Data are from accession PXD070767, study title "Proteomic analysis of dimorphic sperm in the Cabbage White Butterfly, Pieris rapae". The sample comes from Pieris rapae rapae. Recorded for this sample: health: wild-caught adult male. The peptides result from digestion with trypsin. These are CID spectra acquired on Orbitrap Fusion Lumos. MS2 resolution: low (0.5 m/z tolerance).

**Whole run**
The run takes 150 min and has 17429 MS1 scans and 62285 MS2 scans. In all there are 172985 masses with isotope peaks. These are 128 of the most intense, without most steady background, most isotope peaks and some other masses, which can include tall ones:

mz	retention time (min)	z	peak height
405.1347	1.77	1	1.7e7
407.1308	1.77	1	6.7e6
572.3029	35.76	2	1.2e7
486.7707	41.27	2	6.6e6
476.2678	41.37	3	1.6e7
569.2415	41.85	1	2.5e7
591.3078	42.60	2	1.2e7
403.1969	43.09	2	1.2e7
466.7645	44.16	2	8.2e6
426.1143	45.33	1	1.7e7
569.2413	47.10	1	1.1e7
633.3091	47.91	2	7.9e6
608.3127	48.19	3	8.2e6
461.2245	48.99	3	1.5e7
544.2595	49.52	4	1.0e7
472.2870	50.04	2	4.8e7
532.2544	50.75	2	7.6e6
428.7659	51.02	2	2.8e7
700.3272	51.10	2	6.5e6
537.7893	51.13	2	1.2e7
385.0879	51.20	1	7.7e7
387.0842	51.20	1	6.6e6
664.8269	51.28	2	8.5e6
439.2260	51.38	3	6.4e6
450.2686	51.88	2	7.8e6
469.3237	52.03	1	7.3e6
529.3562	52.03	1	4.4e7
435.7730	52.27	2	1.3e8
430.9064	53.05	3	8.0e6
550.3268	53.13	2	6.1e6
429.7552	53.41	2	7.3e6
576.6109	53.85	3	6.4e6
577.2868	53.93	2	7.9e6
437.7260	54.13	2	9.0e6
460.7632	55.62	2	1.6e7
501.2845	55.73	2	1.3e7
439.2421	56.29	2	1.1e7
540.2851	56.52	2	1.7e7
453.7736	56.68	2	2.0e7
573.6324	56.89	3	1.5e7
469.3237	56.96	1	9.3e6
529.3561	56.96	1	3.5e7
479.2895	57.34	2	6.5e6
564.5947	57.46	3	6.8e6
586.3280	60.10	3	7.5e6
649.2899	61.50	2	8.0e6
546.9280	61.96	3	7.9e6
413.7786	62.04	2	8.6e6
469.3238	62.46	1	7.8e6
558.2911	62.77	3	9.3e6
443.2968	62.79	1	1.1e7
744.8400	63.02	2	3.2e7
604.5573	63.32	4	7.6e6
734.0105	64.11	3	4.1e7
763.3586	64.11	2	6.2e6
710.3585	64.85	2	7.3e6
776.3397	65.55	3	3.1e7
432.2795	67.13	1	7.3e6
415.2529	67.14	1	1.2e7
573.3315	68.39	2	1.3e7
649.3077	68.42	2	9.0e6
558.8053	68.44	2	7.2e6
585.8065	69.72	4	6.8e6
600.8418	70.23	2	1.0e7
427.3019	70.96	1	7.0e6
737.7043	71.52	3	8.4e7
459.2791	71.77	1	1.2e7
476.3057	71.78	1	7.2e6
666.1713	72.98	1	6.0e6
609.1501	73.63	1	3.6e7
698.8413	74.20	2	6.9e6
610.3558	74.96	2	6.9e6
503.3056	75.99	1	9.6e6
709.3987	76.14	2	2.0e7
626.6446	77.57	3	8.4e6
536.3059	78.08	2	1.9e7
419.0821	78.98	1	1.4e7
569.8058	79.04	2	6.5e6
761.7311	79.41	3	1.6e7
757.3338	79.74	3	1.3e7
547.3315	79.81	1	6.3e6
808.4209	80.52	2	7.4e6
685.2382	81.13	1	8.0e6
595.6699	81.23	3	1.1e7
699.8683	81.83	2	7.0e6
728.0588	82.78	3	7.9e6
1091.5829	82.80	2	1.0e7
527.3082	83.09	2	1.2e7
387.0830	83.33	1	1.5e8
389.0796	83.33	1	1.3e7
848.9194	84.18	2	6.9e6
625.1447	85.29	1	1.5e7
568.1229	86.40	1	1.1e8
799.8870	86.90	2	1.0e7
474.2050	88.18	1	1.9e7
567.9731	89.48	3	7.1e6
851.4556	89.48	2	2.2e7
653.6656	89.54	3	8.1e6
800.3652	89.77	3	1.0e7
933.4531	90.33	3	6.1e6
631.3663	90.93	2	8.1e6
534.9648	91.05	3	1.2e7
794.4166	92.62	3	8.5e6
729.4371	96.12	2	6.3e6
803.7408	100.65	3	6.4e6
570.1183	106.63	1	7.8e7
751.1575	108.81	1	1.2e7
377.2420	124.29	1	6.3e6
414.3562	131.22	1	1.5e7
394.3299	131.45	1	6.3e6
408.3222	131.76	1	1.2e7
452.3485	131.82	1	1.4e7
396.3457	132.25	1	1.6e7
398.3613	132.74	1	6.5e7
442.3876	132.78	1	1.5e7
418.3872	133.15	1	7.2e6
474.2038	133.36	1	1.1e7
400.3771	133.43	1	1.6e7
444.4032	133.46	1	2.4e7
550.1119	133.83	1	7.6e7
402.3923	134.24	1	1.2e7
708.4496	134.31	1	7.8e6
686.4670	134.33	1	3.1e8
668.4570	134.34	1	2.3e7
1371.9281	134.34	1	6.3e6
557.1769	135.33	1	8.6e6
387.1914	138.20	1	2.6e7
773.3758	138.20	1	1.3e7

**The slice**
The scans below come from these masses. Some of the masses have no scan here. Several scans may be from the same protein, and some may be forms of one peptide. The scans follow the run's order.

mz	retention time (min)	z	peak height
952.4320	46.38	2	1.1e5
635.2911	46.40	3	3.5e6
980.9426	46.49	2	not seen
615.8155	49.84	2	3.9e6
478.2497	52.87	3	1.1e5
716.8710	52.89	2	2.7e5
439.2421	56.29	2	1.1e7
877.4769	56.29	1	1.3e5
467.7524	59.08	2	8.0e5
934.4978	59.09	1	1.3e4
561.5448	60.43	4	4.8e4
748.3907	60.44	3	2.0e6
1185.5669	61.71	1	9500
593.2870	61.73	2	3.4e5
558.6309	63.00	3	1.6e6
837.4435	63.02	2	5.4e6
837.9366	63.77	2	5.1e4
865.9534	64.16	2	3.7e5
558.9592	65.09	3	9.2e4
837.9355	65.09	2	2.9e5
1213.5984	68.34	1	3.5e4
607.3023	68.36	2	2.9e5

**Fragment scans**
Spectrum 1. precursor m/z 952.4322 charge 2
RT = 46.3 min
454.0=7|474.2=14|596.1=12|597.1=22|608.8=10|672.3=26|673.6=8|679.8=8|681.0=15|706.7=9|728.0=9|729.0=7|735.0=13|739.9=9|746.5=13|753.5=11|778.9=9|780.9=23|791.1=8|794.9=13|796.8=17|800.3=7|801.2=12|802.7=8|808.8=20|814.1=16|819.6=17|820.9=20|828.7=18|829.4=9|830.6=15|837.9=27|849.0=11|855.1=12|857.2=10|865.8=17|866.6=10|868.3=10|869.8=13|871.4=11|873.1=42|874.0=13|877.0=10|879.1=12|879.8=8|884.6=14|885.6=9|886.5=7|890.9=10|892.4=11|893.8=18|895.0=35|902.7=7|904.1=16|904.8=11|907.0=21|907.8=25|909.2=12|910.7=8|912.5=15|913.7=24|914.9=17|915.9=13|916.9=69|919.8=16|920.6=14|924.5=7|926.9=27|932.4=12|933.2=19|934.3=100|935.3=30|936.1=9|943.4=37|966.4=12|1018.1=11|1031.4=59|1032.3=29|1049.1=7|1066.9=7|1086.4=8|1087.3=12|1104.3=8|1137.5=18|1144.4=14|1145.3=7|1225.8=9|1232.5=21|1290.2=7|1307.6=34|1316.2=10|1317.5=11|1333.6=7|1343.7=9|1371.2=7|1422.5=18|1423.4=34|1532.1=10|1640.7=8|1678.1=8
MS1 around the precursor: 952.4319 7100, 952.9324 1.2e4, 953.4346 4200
Peaks accounted for: a5 454.0 | y4 474.2 | b6 597.1 | y6 672.3 | y7 800.3 | y14(2+) 808.8 | y8 871.4 | b8 873.1 | b8+i 874.0 | y16(2+) 916.9 | precursor-H2O(2+) 943.4 | y9 1031.4 | y9+i 1032.3 | b10-H2O 1086.4 | b10 1104.3 | y10 1144.4 | y10+i 1145.3 | b11 1232.5 | y11 1307.6 | b12 1333.6 | y12 1422.5
Rank 1: ATDGHDYIC[Carbamidomethyl]AQTPTPTR (prob. 0.99)
From: Uncharacterized protein (PIBRA_LOCUS324, A0A9P0SHD0, Pieris brassicae)

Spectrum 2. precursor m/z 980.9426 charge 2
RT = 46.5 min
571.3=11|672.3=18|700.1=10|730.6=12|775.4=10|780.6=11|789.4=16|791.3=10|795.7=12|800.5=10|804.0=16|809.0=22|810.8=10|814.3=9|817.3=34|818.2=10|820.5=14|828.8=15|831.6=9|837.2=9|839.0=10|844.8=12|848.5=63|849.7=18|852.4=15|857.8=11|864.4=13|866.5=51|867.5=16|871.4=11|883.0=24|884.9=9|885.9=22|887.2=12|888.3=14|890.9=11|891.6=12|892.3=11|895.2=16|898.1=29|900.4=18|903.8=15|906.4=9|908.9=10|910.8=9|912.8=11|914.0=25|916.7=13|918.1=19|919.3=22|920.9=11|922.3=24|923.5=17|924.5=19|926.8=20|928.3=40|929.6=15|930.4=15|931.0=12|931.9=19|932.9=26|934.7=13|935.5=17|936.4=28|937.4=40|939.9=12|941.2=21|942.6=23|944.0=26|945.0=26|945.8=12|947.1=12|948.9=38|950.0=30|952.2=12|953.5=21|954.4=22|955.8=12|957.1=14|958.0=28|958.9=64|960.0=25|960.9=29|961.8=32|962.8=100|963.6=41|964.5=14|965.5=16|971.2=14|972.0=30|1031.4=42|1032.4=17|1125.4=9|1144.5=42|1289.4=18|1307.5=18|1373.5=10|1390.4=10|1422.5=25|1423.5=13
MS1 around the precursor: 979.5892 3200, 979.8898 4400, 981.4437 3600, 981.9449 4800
Compared with scan 1, this peptide measures about 57.02 Da heavier. The peaks in common include that scan's y6, y8, y9, y10, y11 and y12. Moved by the same mass: that scan's b8 to 930.4, b11 to 1289.4, b12 to 1390.4.
Peaks accounted for: y5 571.3 | y6 672.3 | b7 817.3 | b7+i 818.2 | y15(2+) 866.5 | y8 871.4 | b8 930.4 | precursor-H2O(2+) 972.0 | y9 1031.4 | y9+i 1032.4 | y10 1144.5 | b11 1289.4 | y11 1307.5 | b12-NH3 1373.5 | b12 1390.4 | y12 1422.5 | y12+i 1423.5
Rank 1: [Carbamidomethyl]-ATDGHDYIC[Carbamidomethyl]AQTPTPTR (prob. 0.70)
From: Uncharacterized protein (PIBRA_LOCUS324, A0A9P0SHD0, Pieris brassicae), if the peptide is right

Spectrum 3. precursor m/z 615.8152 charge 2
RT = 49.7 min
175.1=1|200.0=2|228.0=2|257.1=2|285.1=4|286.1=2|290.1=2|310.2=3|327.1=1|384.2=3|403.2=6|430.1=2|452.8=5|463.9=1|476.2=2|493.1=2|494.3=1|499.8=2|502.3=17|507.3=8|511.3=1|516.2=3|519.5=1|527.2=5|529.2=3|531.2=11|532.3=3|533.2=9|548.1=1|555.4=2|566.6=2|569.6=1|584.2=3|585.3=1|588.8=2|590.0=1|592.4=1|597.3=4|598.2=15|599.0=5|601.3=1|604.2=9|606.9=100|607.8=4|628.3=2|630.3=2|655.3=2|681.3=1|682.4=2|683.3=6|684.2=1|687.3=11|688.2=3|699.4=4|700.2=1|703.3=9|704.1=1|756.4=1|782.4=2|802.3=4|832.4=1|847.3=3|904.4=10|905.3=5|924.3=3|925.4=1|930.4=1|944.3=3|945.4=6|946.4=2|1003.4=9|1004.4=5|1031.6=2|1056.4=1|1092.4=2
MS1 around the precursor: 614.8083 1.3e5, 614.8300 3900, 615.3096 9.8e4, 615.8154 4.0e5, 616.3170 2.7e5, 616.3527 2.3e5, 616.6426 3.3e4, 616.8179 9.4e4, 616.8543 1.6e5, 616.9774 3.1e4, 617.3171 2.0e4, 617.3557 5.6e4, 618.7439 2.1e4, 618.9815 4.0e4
Peaks accounted for: b2 228.0 | y2 290.1 | b3-NH3 310.2 | b4 384.2 | y3 403.2 | y8(2+) 452.8 | y9(2+) 502.3 | a5 516.2 | b5-NH3 527.2 | y4 531.2 | y4+i 532.3 | b6-NH3 584.2 | b6-NH3+i 585.3 | precursor-H2O(2+) 606.9 | b7-NH3 683.3 | b7-NH3+i 684.2 | y6 687.3 | y6+i 688.2 | y7 847.3 | y8 904.4 | y8+i 905.3 | b9-NH3 924.3 | b9-NH3+i 925.4 | y9 1003.4 | y9+i 1004.4
Rank 1: QVVGC[Carbamidomethyl]GVQLDR (prob. 0.99)
From: Uncharacterized protein (PIBRA_LOCUS324, A0A9P0SHD0, Pieris brassicae)

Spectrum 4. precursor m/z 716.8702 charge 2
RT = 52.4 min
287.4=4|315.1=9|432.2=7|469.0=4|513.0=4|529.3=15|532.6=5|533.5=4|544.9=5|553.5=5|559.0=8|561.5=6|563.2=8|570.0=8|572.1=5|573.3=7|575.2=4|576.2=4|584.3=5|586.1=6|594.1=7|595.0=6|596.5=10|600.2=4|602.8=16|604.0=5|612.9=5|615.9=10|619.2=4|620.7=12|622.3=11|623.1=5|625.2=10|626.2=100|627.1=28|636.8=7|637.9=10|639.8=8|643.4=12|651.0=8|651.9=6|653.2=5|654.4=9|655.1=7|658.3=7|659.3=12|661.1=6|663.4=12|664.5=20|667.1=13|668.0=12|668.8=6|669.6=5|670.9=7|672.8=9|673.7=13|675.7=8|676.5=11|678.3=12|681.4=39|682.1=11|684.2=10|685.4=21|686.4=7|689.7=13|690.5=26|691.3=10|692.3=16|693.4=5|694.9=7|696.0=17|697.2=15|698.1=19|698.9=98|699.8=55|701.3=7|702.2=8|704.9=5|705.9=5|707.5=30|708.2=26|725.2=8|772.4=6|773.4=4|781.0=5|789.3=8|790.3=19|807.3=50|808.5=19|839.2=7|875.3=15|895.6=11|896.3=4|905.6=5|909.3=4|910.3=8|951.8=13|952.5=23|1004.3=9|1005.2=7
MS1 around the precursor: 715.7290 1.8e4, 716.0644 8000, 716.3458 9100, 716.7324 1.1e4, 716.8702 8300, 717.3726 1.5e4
Peaks accounted for: y3 432.2 | y4 529.3 | b6 594.1 | y5 626.2 | y5+i 627.1 | y6 725.2 | b8-H2O 789.3 | b8-NH3 790.3 | b8 807.3 | b8+i 808.5 | y7 839.2 | y8 910.3
Rank 1: SPPQLANVPPPC[Carbamidomethyl]R (prob. 0.99)
From: Uncharacterized protein (PIBRA_LOCUS324, A0A9P0SHD0, Pieris brassicae)

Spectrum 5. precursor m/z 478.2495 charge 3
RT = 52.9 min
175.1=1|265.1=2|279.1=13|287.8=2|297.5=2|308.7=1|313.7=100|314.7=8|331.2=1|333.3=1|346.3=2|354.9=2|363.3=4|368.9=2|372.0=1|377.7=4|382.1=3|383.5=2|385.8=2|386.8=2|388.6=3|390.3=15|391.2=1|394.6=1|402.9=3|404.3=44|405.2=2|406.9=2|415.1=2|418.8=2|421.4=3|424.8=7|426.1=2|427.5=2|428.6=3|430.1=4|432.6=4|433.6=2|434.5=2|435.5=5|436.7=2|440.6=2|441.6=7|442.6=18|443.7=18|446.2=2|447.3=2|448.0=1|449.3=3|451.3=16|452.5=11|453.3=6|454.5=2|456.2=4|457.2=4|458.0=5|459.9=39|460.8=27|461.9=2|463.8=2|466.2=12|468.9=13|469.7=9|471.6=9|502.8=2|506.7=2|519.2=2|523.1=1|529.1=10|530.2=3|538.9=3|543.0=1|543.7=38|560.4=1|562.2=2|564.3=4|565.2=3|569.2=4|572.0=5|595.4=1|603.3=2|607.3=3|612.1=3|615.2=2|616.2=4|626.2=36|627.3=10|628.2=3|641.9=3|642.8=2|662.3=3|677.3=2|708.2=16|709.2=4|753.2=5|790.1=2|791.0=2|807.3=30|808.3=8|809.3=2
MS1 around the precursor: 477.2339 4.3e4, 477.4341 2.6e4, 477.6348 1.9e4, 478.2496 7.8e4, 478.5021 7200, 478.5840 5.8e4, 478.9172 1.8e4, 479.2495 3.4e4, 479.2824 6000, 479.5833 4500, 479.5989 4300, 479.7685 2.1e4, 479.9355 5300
Same neutral mass as scan 4, in a different charge state and at about the same time. The peaks in common include scan 4's b8, y4 and y5.
Peaks accounted for: y5(2+) 313.7 | b8(2+) 404.3 | b9-H2O(2+) 443.7 | y4 529.1 | y4+i 530.2 | y5 626.2 | y5+i 627.3 | b7 708.2 | b7+i 709.2 | b8 807.3 | b8+i 808.3
Rank 1: SPPQLANVPPPC[Carbamidomethyl]R (prob. 0.90)
From: Uncharacterized protein (PIBRA_LOCUS324, A0A9P0SHD0, Pieris brassicae)

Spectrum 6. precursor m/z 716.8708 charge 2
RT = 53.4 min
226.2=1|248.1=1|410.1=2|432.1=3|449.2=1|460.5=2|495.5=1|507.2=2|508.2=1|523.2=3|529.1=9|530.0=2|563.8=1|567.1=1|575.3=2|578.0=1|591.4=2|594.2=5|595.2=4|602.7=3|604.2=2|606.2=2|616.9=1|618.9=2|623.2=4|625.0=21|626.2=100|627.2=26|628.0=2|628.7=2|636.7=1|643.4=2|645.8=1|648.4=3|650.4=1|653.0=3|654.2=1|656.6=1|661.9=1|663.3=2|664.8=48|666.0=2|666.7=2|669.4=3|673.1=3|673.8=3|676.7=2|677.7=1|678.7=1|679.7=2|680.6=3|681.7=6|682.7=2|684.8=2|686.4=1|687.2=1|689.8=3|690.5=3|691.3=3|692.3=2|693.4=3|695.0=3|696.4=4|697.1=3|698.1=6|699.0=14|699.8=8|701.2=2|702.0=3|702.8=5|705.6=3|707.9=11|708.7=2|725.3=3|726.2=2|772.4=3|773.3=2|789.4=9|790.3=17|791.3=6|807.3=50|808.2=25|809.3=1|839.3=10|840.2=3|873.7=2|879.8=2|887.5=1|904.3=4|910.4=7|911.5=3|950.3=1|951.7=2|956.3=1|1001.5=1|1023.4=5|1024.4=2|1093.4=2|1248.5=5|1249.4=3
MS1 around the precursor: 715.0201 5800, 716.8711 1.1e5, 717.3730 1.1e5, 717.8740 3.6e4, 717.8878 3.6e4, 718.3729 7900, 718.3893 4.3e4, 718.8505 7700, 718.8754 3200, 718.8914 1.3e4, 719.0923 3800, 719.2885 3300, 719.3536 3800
The same neutral mass as scan 5, at another charge. The peaks in common include that scan's b8, y4 and y5.
Peaks accounted for: y3 432.1 | b5 523.2 | y4 529.1 | y4+i 530.0 | b6 594.2 | y11(2+) 625.0 | y5 626.2 | y5+i 627.2 | precursor-H2O(2+) 707.9 | y6 725.3 | y6+i 726.2 | b8-H2O 789.4 | b8-NH3 790.3 | b8-NH3+i 791.3 | b8 807.3 | b8+i 808.2 | y7 839.3 | y7+i 840.2 | b9 904.3 | y8 910.4 | y8+i 911.5 | y9 1023.4 | y9+i 1024.4 | y11 1248.5 | y11+i 1249.4
Rank 1: SPPQLANVPPPC[Carbamidomethyl]R (prob. 0.99)
From: Uncharacterized protein (PIBRA_LOCUS324, A0A9P0SHD0, Pieris brassicae)

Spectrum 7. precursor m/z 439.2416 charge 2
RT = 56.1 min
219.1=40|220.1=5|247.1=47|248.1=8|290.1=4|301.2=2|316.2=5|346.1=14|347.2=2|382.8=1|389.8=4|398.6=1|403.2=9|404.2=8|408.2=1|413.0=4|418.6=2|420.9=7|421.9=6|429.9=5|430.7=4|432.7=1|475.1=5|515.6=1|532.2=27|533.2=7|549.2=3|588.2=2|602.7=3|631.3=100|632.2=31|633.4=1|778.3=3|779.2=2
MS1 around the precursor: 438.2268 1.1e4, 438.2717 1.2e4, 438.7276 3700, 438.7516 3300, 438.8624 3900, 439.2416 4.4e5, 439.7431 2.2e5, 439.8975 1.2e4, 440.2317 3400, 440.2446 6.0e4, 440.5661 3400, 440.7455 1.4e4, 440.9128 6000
Peaks accounted for: a2 219.1 | b2 247.1 | y2 290.1 | y5(2+) 316.2 | b3 346.1 | y6(2+) 389.8 | y3 403.2 | b4 475.1 | y4 532.2 | y4+i 533.2 | b5 588.2 | y5 631.3 | y5+i 632.2 | y6 778.3
Rank 1: VFVEIDR (prob. 0.99)
From: Uncharacterized protein (PIBRA_LOCUS324, A0A9P0SHD0, Pieris brassicae)

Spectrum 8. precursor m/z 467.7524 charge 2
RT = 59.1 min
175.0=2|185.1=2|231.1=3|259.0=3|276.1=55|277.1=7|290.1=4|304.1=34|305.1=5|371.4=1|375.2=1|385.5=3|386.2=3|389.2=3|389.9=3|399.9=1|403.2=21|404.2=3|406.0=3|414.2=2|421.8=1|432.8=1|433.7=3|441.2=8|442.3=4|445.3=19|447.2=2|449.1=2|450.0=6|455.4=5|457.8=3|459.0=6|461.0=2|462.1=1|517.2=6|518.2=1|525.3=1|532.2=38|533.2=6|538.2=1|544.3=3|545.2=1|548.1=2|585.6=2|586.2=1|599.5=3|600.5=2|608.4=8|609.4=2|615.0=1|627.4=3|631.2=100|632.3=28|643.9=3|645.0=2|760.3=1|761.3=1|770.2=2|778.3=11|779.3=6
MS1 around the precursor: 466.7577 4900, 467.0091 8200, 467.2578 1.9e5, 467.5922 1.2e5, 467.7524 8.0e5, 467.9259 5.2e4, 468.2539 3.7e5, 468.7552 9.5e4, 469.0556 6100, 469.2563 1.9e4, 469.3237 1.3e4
Against scan 7, this peptide measures about 57.02 Da heavier. The peaks in common include that scan's y2, y4, y5 and y6. Moved by the same mass: that scan's b2 to 304.1.
Peaks accounted for: y1 175.0 | a2 276.1 | y2 290.1 | b2 304.1 | y3 or b3 403.2 | y4 532.2 | y4+i 533.2 | y5 631.2 | y5+i 632.3 | y6 778.3 | y6+i 779.3
Rank 1: [Carbamidomethyl]-VFVEIDR (prob. 0.85)
From: Uncharacterized protein (PIBRA_LOCUS324, A0A9P0SHD0, Pieris brassicae)

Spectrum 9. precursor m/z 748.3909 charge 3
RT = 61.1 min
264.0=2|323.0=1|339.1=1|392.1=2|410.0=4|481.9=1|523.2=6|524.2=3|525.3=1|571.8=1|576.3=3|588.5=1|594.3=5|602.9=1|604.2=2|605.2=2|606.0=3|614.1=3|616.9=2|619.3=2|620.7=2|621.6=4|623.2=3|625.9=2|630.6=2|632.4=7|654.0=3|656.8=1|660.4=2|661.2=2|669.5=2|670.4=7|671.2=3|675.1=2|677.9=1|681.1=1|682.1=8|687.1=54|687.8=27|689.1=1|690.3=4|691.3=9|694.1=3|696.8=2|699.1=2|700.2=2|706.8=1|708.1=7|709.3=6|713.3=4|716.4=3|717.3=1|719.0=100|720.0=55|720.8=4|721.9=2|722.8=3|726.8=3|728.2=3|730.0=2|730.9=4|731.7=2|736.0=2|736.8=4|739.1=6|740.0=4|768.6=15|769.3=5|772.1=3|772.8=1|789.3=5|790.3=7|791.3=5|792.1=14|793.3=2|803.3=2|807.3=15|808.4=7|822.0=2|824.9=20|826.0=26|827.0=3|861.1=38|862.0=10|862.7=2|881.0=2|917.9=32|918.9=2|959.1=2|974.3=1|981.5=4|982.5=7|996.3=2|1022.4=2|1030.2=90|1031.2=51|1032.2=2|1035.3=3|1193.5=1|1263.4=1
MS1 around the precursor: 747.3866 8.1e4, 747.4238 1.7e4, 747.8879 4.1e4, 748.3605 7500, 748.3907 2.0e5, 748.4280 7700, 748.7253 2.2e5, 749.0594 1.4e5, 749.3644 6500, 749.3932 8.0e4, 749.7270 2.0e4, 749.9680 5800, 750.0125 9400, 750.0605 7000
Against scan 6, the neutral mass is about 810.42 Da heavier. Recurring here: that scan's b5, b6 and b8. Shifted by that mass, divided by the ion's charge: scan 6's y11(2+) to 1030.2 (y18(2+) here).
Peaks accounted for: b4-H2O 392.1 | b4 410.0 | b5 523.2 | b6-H2O 576.3 | b6 594.3 | y11(2+) 670.4 | y18(3+) 687.1 | b7-H2O 690.3 | b7-NH3 691.3 | y6 700.2 | y12(2+) 719.0 | y13(2+) 768.6 | b8-H2O 789.3 | b8-NH3 790.3 | b8 807.3 | b8+i 808.4 | y15(2+) 861.1 | y16(2+) 917.9 | y17(2+) 981.5 | y18(2+) 1030.2
Rank 1: SPPQLANVPPPC[Carbamidomethyl]REPSLVER (prob. 0.99)
From: Uncharacterized protein (PIBRA_LOCUS324, A0A9P0SHD0, Pieris brassicae)

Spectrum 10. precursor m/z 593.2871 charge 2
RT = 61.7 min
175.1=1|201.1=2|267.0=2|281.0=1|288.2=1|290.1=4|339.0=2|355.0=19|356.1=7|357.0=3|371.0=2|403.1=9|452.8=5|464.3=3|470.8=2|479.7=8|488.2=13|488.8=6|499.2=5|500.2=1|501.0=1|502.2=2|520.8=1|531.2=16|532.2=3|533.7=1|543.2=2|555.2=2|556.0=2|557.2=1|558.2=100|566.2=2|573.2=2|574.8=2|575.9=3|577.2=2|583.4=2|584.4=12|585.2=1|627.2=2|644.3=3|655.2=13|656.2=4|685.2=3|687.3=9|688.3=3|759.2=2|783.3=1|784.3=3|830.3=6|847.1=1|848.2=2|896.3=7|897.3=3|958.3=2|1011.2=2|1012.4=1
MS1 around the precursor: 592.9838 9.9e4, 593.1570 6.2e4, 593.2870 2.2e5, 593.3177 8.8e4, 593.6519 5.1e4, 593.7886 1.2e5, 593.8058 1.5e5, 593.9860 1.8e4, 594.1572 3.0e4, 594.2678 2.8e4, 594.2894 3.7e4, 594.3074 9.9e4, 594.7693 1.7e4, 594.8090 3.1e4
Peaks accounted for: y1 175.1 | y2 290.1 | y3 403.1 | y8(2+) 452.8 | y9(2+) 488.2 | b5 499.2 | b5+i 500.2 | y4 531.2 | y4+i 532.2 | precursor-H2O(2+) 584.4 | b7 655.2 | b7+i 656.2 | y6 687.3 | y6+i 688.3 | b8 783.3 | y7-NH3 830.3 | b9 896.3 | b9+i 897.3 | y9-NH3 958.3
Rank 1: [Gln->pyro-Glu]-QVAGC[Carbamidomethyl]GVQLDR (prob. 0.99)
From: a variant or close relative of Uncharacterized protein (PIBRA_LOCUS324, A0A9P0SHD0, Pieris brassicae)

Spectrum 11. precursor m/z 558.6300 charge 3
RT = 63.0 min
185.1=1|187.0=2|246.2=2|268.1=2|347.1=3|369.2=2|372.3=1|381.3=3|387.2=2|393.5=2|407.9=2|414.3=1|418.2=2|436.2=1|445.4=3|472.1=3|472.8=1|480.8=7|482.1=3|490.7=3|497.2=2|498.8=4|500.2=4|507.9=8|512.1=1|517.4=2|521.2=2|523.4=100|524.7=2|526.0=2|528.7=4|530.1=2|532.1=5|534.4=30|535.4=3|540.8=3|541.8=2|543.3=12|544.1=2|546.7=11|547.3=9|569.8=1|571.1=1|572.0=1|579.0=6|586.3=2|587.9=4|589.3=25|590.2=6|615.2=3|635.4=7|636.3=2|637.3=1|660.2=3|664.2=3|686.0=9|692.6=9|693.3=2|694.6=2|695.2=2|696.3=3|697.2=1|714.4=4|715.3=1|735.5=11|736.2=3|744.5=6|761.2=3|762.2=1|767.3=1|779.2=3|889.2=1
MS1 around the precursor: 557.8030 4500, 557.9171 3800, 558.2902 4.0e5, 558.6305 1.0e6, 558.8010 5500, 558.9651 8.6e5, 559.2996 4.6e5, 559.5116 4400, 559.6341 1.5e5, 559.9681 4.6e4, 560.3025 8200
Peaks accounted for: b3-H2O 268.1 | y3 347.1 | y8(2+) 381.3 | y4 418.2 | y10(2+) 480.8 | b5 500.2 | b10(2+) 507.9 | y11(2+) 530.1 | b11-H2O(2+) 534.4 | b11(2+) 543.3 | y12(2+) 587.9 | y6 589.3 | y6+i 590.2 | b6 615.2 | y7 660.2 | b14(2+) 664.2 | y14-H2O(2+) 686.0 | b7-H2O 696.3 | b7-H2O+i 697.2 | b7 714.4 | b7+i 715.3 | y15-H2O(2+) 735.5 | y15(2+) 744.5
Rank 1: VSVTLDVAQTAGNATAR (prob. 0.99)
From: a variant or close relative of Uncharacterized protein (PIBRA_LOCUS324, A0A9P0SHD0, Pieris brassicae)

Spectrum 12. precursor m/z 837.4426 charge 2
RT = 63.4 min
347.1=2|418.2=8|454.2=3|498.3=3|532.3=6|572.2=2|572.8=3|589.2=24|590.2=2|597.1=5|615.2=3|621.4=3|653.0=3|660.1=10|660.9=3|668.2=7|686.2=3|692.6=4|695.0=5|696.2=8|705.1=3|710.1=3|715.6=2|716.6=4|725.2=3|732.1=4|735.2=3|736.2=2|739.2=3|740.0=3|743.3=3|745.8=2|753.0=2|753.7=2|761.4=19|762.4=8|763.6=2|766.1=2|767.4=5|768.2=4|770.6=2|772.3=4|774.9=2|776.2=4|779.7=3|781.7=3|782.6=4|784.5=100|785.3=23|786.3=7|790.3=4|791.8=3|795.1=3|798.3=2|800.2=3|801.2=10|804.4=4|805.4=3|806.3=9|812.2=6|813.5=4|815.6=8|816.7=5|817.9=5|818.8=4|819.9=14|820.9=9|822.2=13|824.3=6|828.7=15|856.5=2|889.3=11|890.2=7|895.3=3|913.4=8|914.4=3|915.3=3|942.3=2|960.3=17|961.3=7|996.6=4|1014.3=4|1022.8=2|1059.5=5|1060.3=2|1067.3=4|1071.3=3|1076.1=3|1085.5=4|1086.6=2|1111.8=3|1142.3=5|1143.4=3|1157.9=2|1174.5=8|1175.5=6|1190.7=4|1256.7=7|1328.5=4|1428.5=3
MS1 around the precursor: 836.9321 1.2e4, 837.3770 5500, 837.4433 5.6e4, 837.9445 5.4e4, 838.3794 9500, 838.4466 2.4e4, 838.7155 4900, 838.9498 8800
The same neutral mass as scan 11, at another charge and at about the same time. The peaks in common include scan 11's b6, y3, y4, y6 and y7.
Peaks accounted for: y3 347.1 | y4 418.2 | y5 532.3 | y6-NH3 572.2 | y6 589.2 | y6+i 590.2 | b6 615.2 | y7 660.1 | y8-H2O 743.3 | y8 761.4 | y8+i 762.4 | b8-H2O 767.4 | precursor-H2O(2+) 828.7 | y9 889.3 | y9+i 890.2 | b9-H2O 895.3 | b9 913.4 | b9+i 914.4 | y10-H2O 942.3 | y10 960.3 | y10+i 961.3 | y11 1059.5 | y11+i 1060.3 | b11 1085.5 | b11+i 1086.6 | y12 1174.5 | y12+i 1175.5 | b13 1256.7
Rank 1: VSVTLDVAQTAGNATAR (prob. 0.99)
From: a variant or close relative of Uncharacterized protein (PIBRA_LOCUS324, A0A9P0SHD0, Pieris brassicae)

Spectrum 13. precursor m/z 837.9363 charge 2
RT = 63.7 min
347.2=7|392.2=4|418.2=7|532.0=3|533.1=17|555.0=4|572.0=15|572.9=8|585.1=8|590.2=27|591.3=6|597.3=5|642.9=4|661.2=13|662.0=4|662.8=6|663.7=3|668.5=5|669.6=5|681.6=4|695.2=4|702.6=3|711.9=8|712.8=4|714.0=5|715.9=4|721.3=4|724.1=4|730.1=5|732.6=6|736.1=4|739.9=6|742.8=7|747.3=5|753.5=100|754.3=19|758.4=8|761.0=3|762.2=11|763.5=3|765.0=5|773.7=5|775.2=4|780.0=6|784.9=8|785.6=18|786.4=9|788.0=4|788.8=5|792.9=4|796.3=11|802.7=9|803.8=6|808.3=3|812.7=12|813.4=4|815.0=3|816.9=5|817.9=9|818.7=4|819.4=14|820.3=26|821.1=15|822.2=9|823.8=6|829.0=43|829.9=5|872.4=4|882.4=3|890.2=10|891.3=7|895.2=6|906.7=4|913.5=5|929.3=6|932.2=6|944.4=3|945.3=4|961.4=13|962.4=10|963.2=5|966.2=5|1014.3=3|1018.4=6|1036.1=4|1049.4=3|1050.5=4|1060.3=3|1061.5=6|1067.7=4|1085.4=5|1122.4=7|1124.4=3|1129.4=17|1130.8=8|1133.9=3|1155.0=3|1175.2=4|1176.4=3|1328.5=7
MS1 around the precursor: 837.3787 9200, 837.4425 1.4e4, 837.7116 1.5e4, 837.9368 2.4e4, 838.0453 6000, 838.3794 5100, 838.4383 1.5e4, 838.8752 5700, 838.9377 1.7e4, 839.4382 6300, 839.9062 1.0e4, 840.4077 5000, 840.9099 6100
Against scan 12, the neutral mass is about 0.99 Da heavier. Recurring here: that scan's b9, b11, y3 and y4.
Peaks accounted for: y3 347.2 | y4 418.2 | y5 533.1 | y6 590.2 | y6+i 591.3 | y7 661.2 | y7+i 662.0 | y8 762.2 | precursor-H2O(2+) 829.0 | y9-H2O 872.4 | y9 890.2 | b9 913.5 | y10 961.4 | y10+i 962.4 | b10 1014.3 | y11 1060.3 | b11 1085.4 | b12-H2O 1124.4 | b14 1328.5
Rank 1: VSVTLDVAQTAGN[Deamidated]ATAR (prob. 0.98)
From: a variant or close relative of Uncharacterized protein (PIBRA_LOCUS324, A0A9P0SHD0, Pieris brassicae)

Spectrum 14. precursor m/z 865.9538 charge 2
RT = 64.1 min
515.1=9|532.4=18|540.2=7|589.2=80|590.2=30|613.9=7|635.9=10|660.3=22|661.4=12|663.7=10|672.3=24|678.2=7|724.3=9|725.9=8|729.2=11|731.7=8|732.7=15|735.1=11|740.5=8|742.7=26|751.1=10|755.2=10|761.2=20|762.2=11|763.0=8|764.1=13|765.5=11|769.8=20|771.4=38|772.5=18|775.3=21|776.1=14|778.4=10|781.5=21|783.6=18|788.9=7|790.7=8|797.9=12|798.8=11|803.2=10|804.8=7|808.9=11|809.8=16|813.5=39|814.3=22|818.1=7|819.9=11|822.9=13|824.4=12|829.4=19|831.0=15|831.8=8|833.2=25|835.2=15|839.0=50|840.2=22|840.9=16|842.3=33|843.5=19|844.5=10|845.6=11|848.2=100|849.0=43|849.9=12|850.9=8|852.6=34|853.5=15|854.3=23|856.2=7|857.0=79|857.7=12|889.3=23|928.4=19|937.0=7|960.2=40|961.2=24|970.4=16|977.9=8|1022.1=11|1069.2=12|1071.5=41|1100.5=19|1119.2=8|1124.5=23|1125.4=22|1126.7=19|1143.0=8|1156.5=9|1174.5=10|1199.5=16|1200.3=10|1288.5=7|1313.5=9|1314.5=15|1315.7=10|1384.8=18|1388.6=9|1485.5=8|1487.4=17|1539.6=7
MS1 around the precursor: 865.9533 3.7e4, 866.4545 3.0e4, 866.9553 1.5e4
Relative to scan 12, this peptide measures about 57.02 Da heavier. Recurring here: scan 12's y6, y7, y8, y9, y10 and y12. Moved by the same mass: that scan's b6 to 672.3, b9 to 970.4, b13 to 1313.5.
Peaks accounted for: b5-NH3 540.2 | y6 589.2 | y6+i 590.2 | y7 660.3 | y7+i 661.4 | b6 672.3 | y8 761.2 | y8+i 762.2 | b7 771.4 | b7+i 772.5 | b8-H2O 824.4 | b8 842.3 | b8+i 843.5 | precursor-H2O(2+) 857.0 | y9 889.3 | y10 960.2 | y10+i 961.2 | b9 970.4 | b10 1071.5 | b11-H2O 1124.5 | y12-H2O 1156.5 | y12 1174.5 | b12 1199.5 | b12+i 1200.3 | b13 1313.5 | y14 1388.6 | b16-NH3 1539.6
Rank 1: [Carbamidomethyl]-VSVTLDVAQTAGNATAR (prob. 0.75)
From: a variant or close relative of Uncharacterized protein (PIBRA_LOCUS324, A0A9P0SHD0, Pieris brassicae), if the peptide is right

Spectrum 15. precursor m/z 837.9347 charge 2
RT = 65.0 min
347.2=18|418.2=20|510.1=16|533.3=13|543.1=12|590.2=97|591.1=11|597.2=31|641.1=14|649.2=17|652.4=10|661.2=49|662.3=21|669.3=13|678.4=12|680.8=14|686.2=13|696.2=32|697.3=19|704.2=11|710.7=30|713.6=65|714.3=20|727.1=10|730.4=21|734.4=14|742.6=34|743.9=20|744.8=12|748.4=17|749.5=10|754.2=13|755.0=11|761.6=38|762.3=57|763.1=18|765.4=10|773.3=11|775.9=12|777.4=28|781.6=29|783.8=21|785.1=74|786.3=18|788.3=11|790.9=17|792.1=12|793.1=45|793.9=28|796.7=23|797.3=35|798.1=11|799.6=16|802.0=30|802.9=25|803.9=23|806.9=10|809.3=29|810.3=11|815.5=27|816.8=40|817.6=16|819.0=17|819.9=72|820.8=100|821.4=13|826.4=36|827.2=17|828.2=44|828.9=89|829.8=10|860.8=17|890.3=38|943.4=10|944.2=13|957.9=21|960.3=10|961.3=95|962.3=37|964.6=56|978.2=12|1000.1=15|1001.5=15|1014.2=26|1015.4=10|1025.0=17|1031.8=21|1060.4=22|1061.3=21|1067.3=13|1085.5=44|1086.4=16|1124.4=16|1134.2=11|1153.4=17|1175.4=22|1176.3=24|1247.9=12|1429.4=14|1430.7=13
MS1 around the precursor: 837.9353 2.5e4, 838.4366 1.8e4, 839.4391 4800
The same precursor as scan 13. Recurring here: scan 13's y3, y4, y6, y7, y8, y9, y10 and y11.
Peaks accounted for: y3 347.2 | y4 418.2 | y6 590.2 | y6+i 591.1 | b6-H2O 597.2 | y7 661.2 | y7+i 662.3 | b7-H2O 696.2 | b7-H2O+i 697.3 | b7 714.3 | y8 762.3 | y8+i 763.1 | y16(2+) 788.3 | precursor-H2O(2+) 828.9 | y9 890.3 | y10 961.3 | y10+i 962.3 | y11 1060.4 | b11 1085.5 | b11+i 1086.4 | y12 1175.4
Rank 1: VSVTLDVAQTAGN[Deamidated]ATAR (prob. 0.95)
From: a variant or close relative of Uncharacterized protein (PIBRA_LOCUS324, A0A9P0SHD0, Pieris brassicae)

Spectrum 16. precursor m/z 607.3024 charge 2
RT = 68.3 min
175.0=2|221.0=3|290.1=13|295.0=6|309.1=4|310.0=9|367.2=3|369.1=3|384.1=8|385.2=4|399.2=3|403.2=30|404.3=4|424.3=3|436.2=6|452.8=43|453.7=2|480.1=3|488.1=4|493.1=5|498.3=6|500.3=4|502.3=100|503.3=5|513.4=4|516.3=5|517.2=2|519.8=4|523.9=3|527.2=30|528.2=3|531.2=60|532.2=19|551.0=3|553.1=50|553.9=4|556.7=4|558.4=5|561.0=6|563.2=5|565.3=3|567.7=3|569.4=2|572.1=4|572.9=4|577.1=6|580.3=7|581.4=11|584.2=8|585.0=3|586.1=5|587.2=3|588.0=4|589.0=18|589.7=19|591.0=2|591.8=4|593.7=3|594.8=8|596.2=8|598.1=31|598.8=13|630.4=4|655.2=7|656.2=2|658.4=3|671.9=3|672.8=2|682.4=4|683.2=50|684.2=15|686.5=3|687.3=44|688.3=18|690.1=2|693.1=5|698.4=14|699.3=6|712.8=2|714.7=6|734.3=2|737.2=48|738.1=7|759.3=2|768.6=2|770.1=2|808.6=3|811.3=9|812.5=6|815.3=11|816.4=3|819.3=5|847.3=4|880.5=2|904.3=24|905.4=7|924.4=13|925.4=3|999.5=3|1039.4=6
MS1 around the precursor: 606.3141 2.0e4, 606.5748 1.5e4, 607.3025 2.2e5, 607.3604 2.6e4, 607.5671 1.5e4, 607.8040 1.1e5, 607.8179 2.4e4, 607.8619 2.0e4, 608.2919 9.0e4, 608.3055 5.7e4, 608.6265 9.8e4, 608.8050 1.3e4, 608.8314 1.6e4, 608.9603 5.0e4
Against scan 3, the neutral mass is about 17.03 Da lighter. Recurring here: scan 3's y2, y3, y4, y6, y7, y8, y8(2+) and y9(2+).
Peaks accounted for: y1 175.0 | y2 290.1 | b3 310.0 | y3 403.2 | y3+i 404.3 | y8(2+) 452.8 | y9(2+) 502.3 | b5 527.2 | b5+i 528.2 | y4 531.2 | y4+i 532.2 | b6 584.2 | precursor-H2O(2+) 598.1 | b7 683.2 | b7+i 684.2 | y6 687.3 | y6+i 688.3 | b8 811.3 | y7 847.3 | y8 904.3 | y8+i 905.4 | b9 924.4 | b9+i 925.4 | b10 1039.4
Rank 1: [Gln->pyro-Glu]-QVVGC[Carbamidomethyl]GVQLDR (prob. 0.99)
From: Uncharacterized protein (PIBRA_LOCUS324, A0A9P0SHD0, Pieris brassicae)

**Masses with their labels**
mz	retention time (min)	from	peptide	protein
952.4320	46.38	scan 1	ATDGHDYIC[Carbamidomethyl]AQTPTPTR	Uncharacterized protein (A0A9P0SHD0)
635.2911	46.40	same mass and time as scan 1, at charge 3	ATDGHDYIC[Carbamidomethyl]AQTPTPTR	Uncharacterized protein (A0A9P0SHD0)
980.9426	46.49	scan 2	[Carbamidomethyl]-ATDGHDYIC[Carbamidomethyl]AQTPTPTR (uncertain)	Uncharacterized protein (A0A9P0SHD0), if the peptide is right
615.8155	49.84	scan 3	QVVGC[Carbamidomethyl]GVQLDR	Uncharacterized protein (A0A9P0SHD0)
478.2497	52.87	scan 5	SPPQLANVPPPC[Carbamidomethyl]R	Uncharacterized protein (A0A9P0SHD0)
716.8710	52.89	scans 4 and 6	SPPQLANVPPPC[Carbamidomethyl]R	Uncharacterized protein (A0A9P0SHD0)
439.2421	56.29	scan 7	VFVEIDR	Uncharacterized protein (A0A9P0SHD0)
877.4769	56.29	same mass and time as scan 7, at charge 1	VFVEIDR	Uncharacterized protein (A0A9P0SHD0)
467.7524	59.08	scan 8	[Carbamidomethyl]-VFVEIDR	Uncharacterized protein (A0A9P0SHD0)
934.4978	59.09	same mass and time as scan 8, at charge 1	[Carbamidomethyl]-VFVEIDR	Uncharacterized protein (A0A9P0SHD0)
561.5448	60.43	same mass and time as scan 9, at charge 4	SPPQLANVPPPC[Carbamidomethyl]REPSLVER	Uncharacterized protein (A0A9P0SHD0)
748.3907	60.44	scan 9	SPPQLANVPPPC[Carbamidomethyl]REPSLVER	Uncharacterized protein (A0A9P0SHD0)
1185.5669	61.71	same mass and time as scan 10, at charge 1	[Gln->pyro-Glu]-QVAGC[Carbamidomethyl]GVQLDR	a variant or close relative of Uncharacterized protein (A0A9P0SHD0)
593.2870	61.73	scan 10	[Gln->pyro-Glu]-QVAGC[Carbamidomethyl]GVQLDR	a variant or close relative of Uncharacterized protein (A0A9P0SHD0)
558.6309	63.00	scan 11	VSVTLDVAQTAGNATAR	a variant or close relative of Uncharacterized protein (A0A9P0SHD0)
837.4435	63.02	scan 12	VSVTLDVAQTAGNATAR	a variant or close relative of Uncharacterized protein (A0A9P0SHD0)
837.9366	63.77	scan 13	VSVTLDVAQTAGN[Deamidated]ATAR	a variant or close relative of Uncharacterized protein (A0A9P0SHD0)
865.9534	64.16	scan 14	[Carbamidomethyl]-VSVTLDVAQTAGNATAR (uncertain)	a variant or close relative of Uncharacterized protein (A0A9P0SHD0), if the peptide is right
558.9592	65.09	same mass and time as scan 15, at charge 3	VSVTLDVAQTAGN[Deamidated]ATAR	a variant or close relative of Uncharacterized protein (A0A9P0SHD0)
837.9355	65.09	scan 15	VSVTLDVAQTAGN[Deamidated]ATAR	a variant or close relative of Uncharacterized protein (A0A9P0SHD0)
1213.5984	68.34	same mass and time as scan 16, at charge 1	[Gln->pyro-Glu]-QVVGC[Carbamidomethyl]GVQLDR	Uncharacterized protein (A0A9P0SHD0)
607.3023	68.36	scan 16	[Gln->pyro-Glu]-QVVGC[Carbamidomethyl]GVQLDR	Uncharacterized protein (A0A9P0SHD0)

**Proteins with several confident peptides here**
- Scans 1, 3, 4, 5, 6, 7, 8, 9, 10, 11, 12, 13, 15 and 16: 7 peptides of Uncharacterized protein (PIBRA_LOCUS324, A0A9P0SHD0, Pieris brassicae) or of its close relatives. Scans 2 and 14 may belong here too.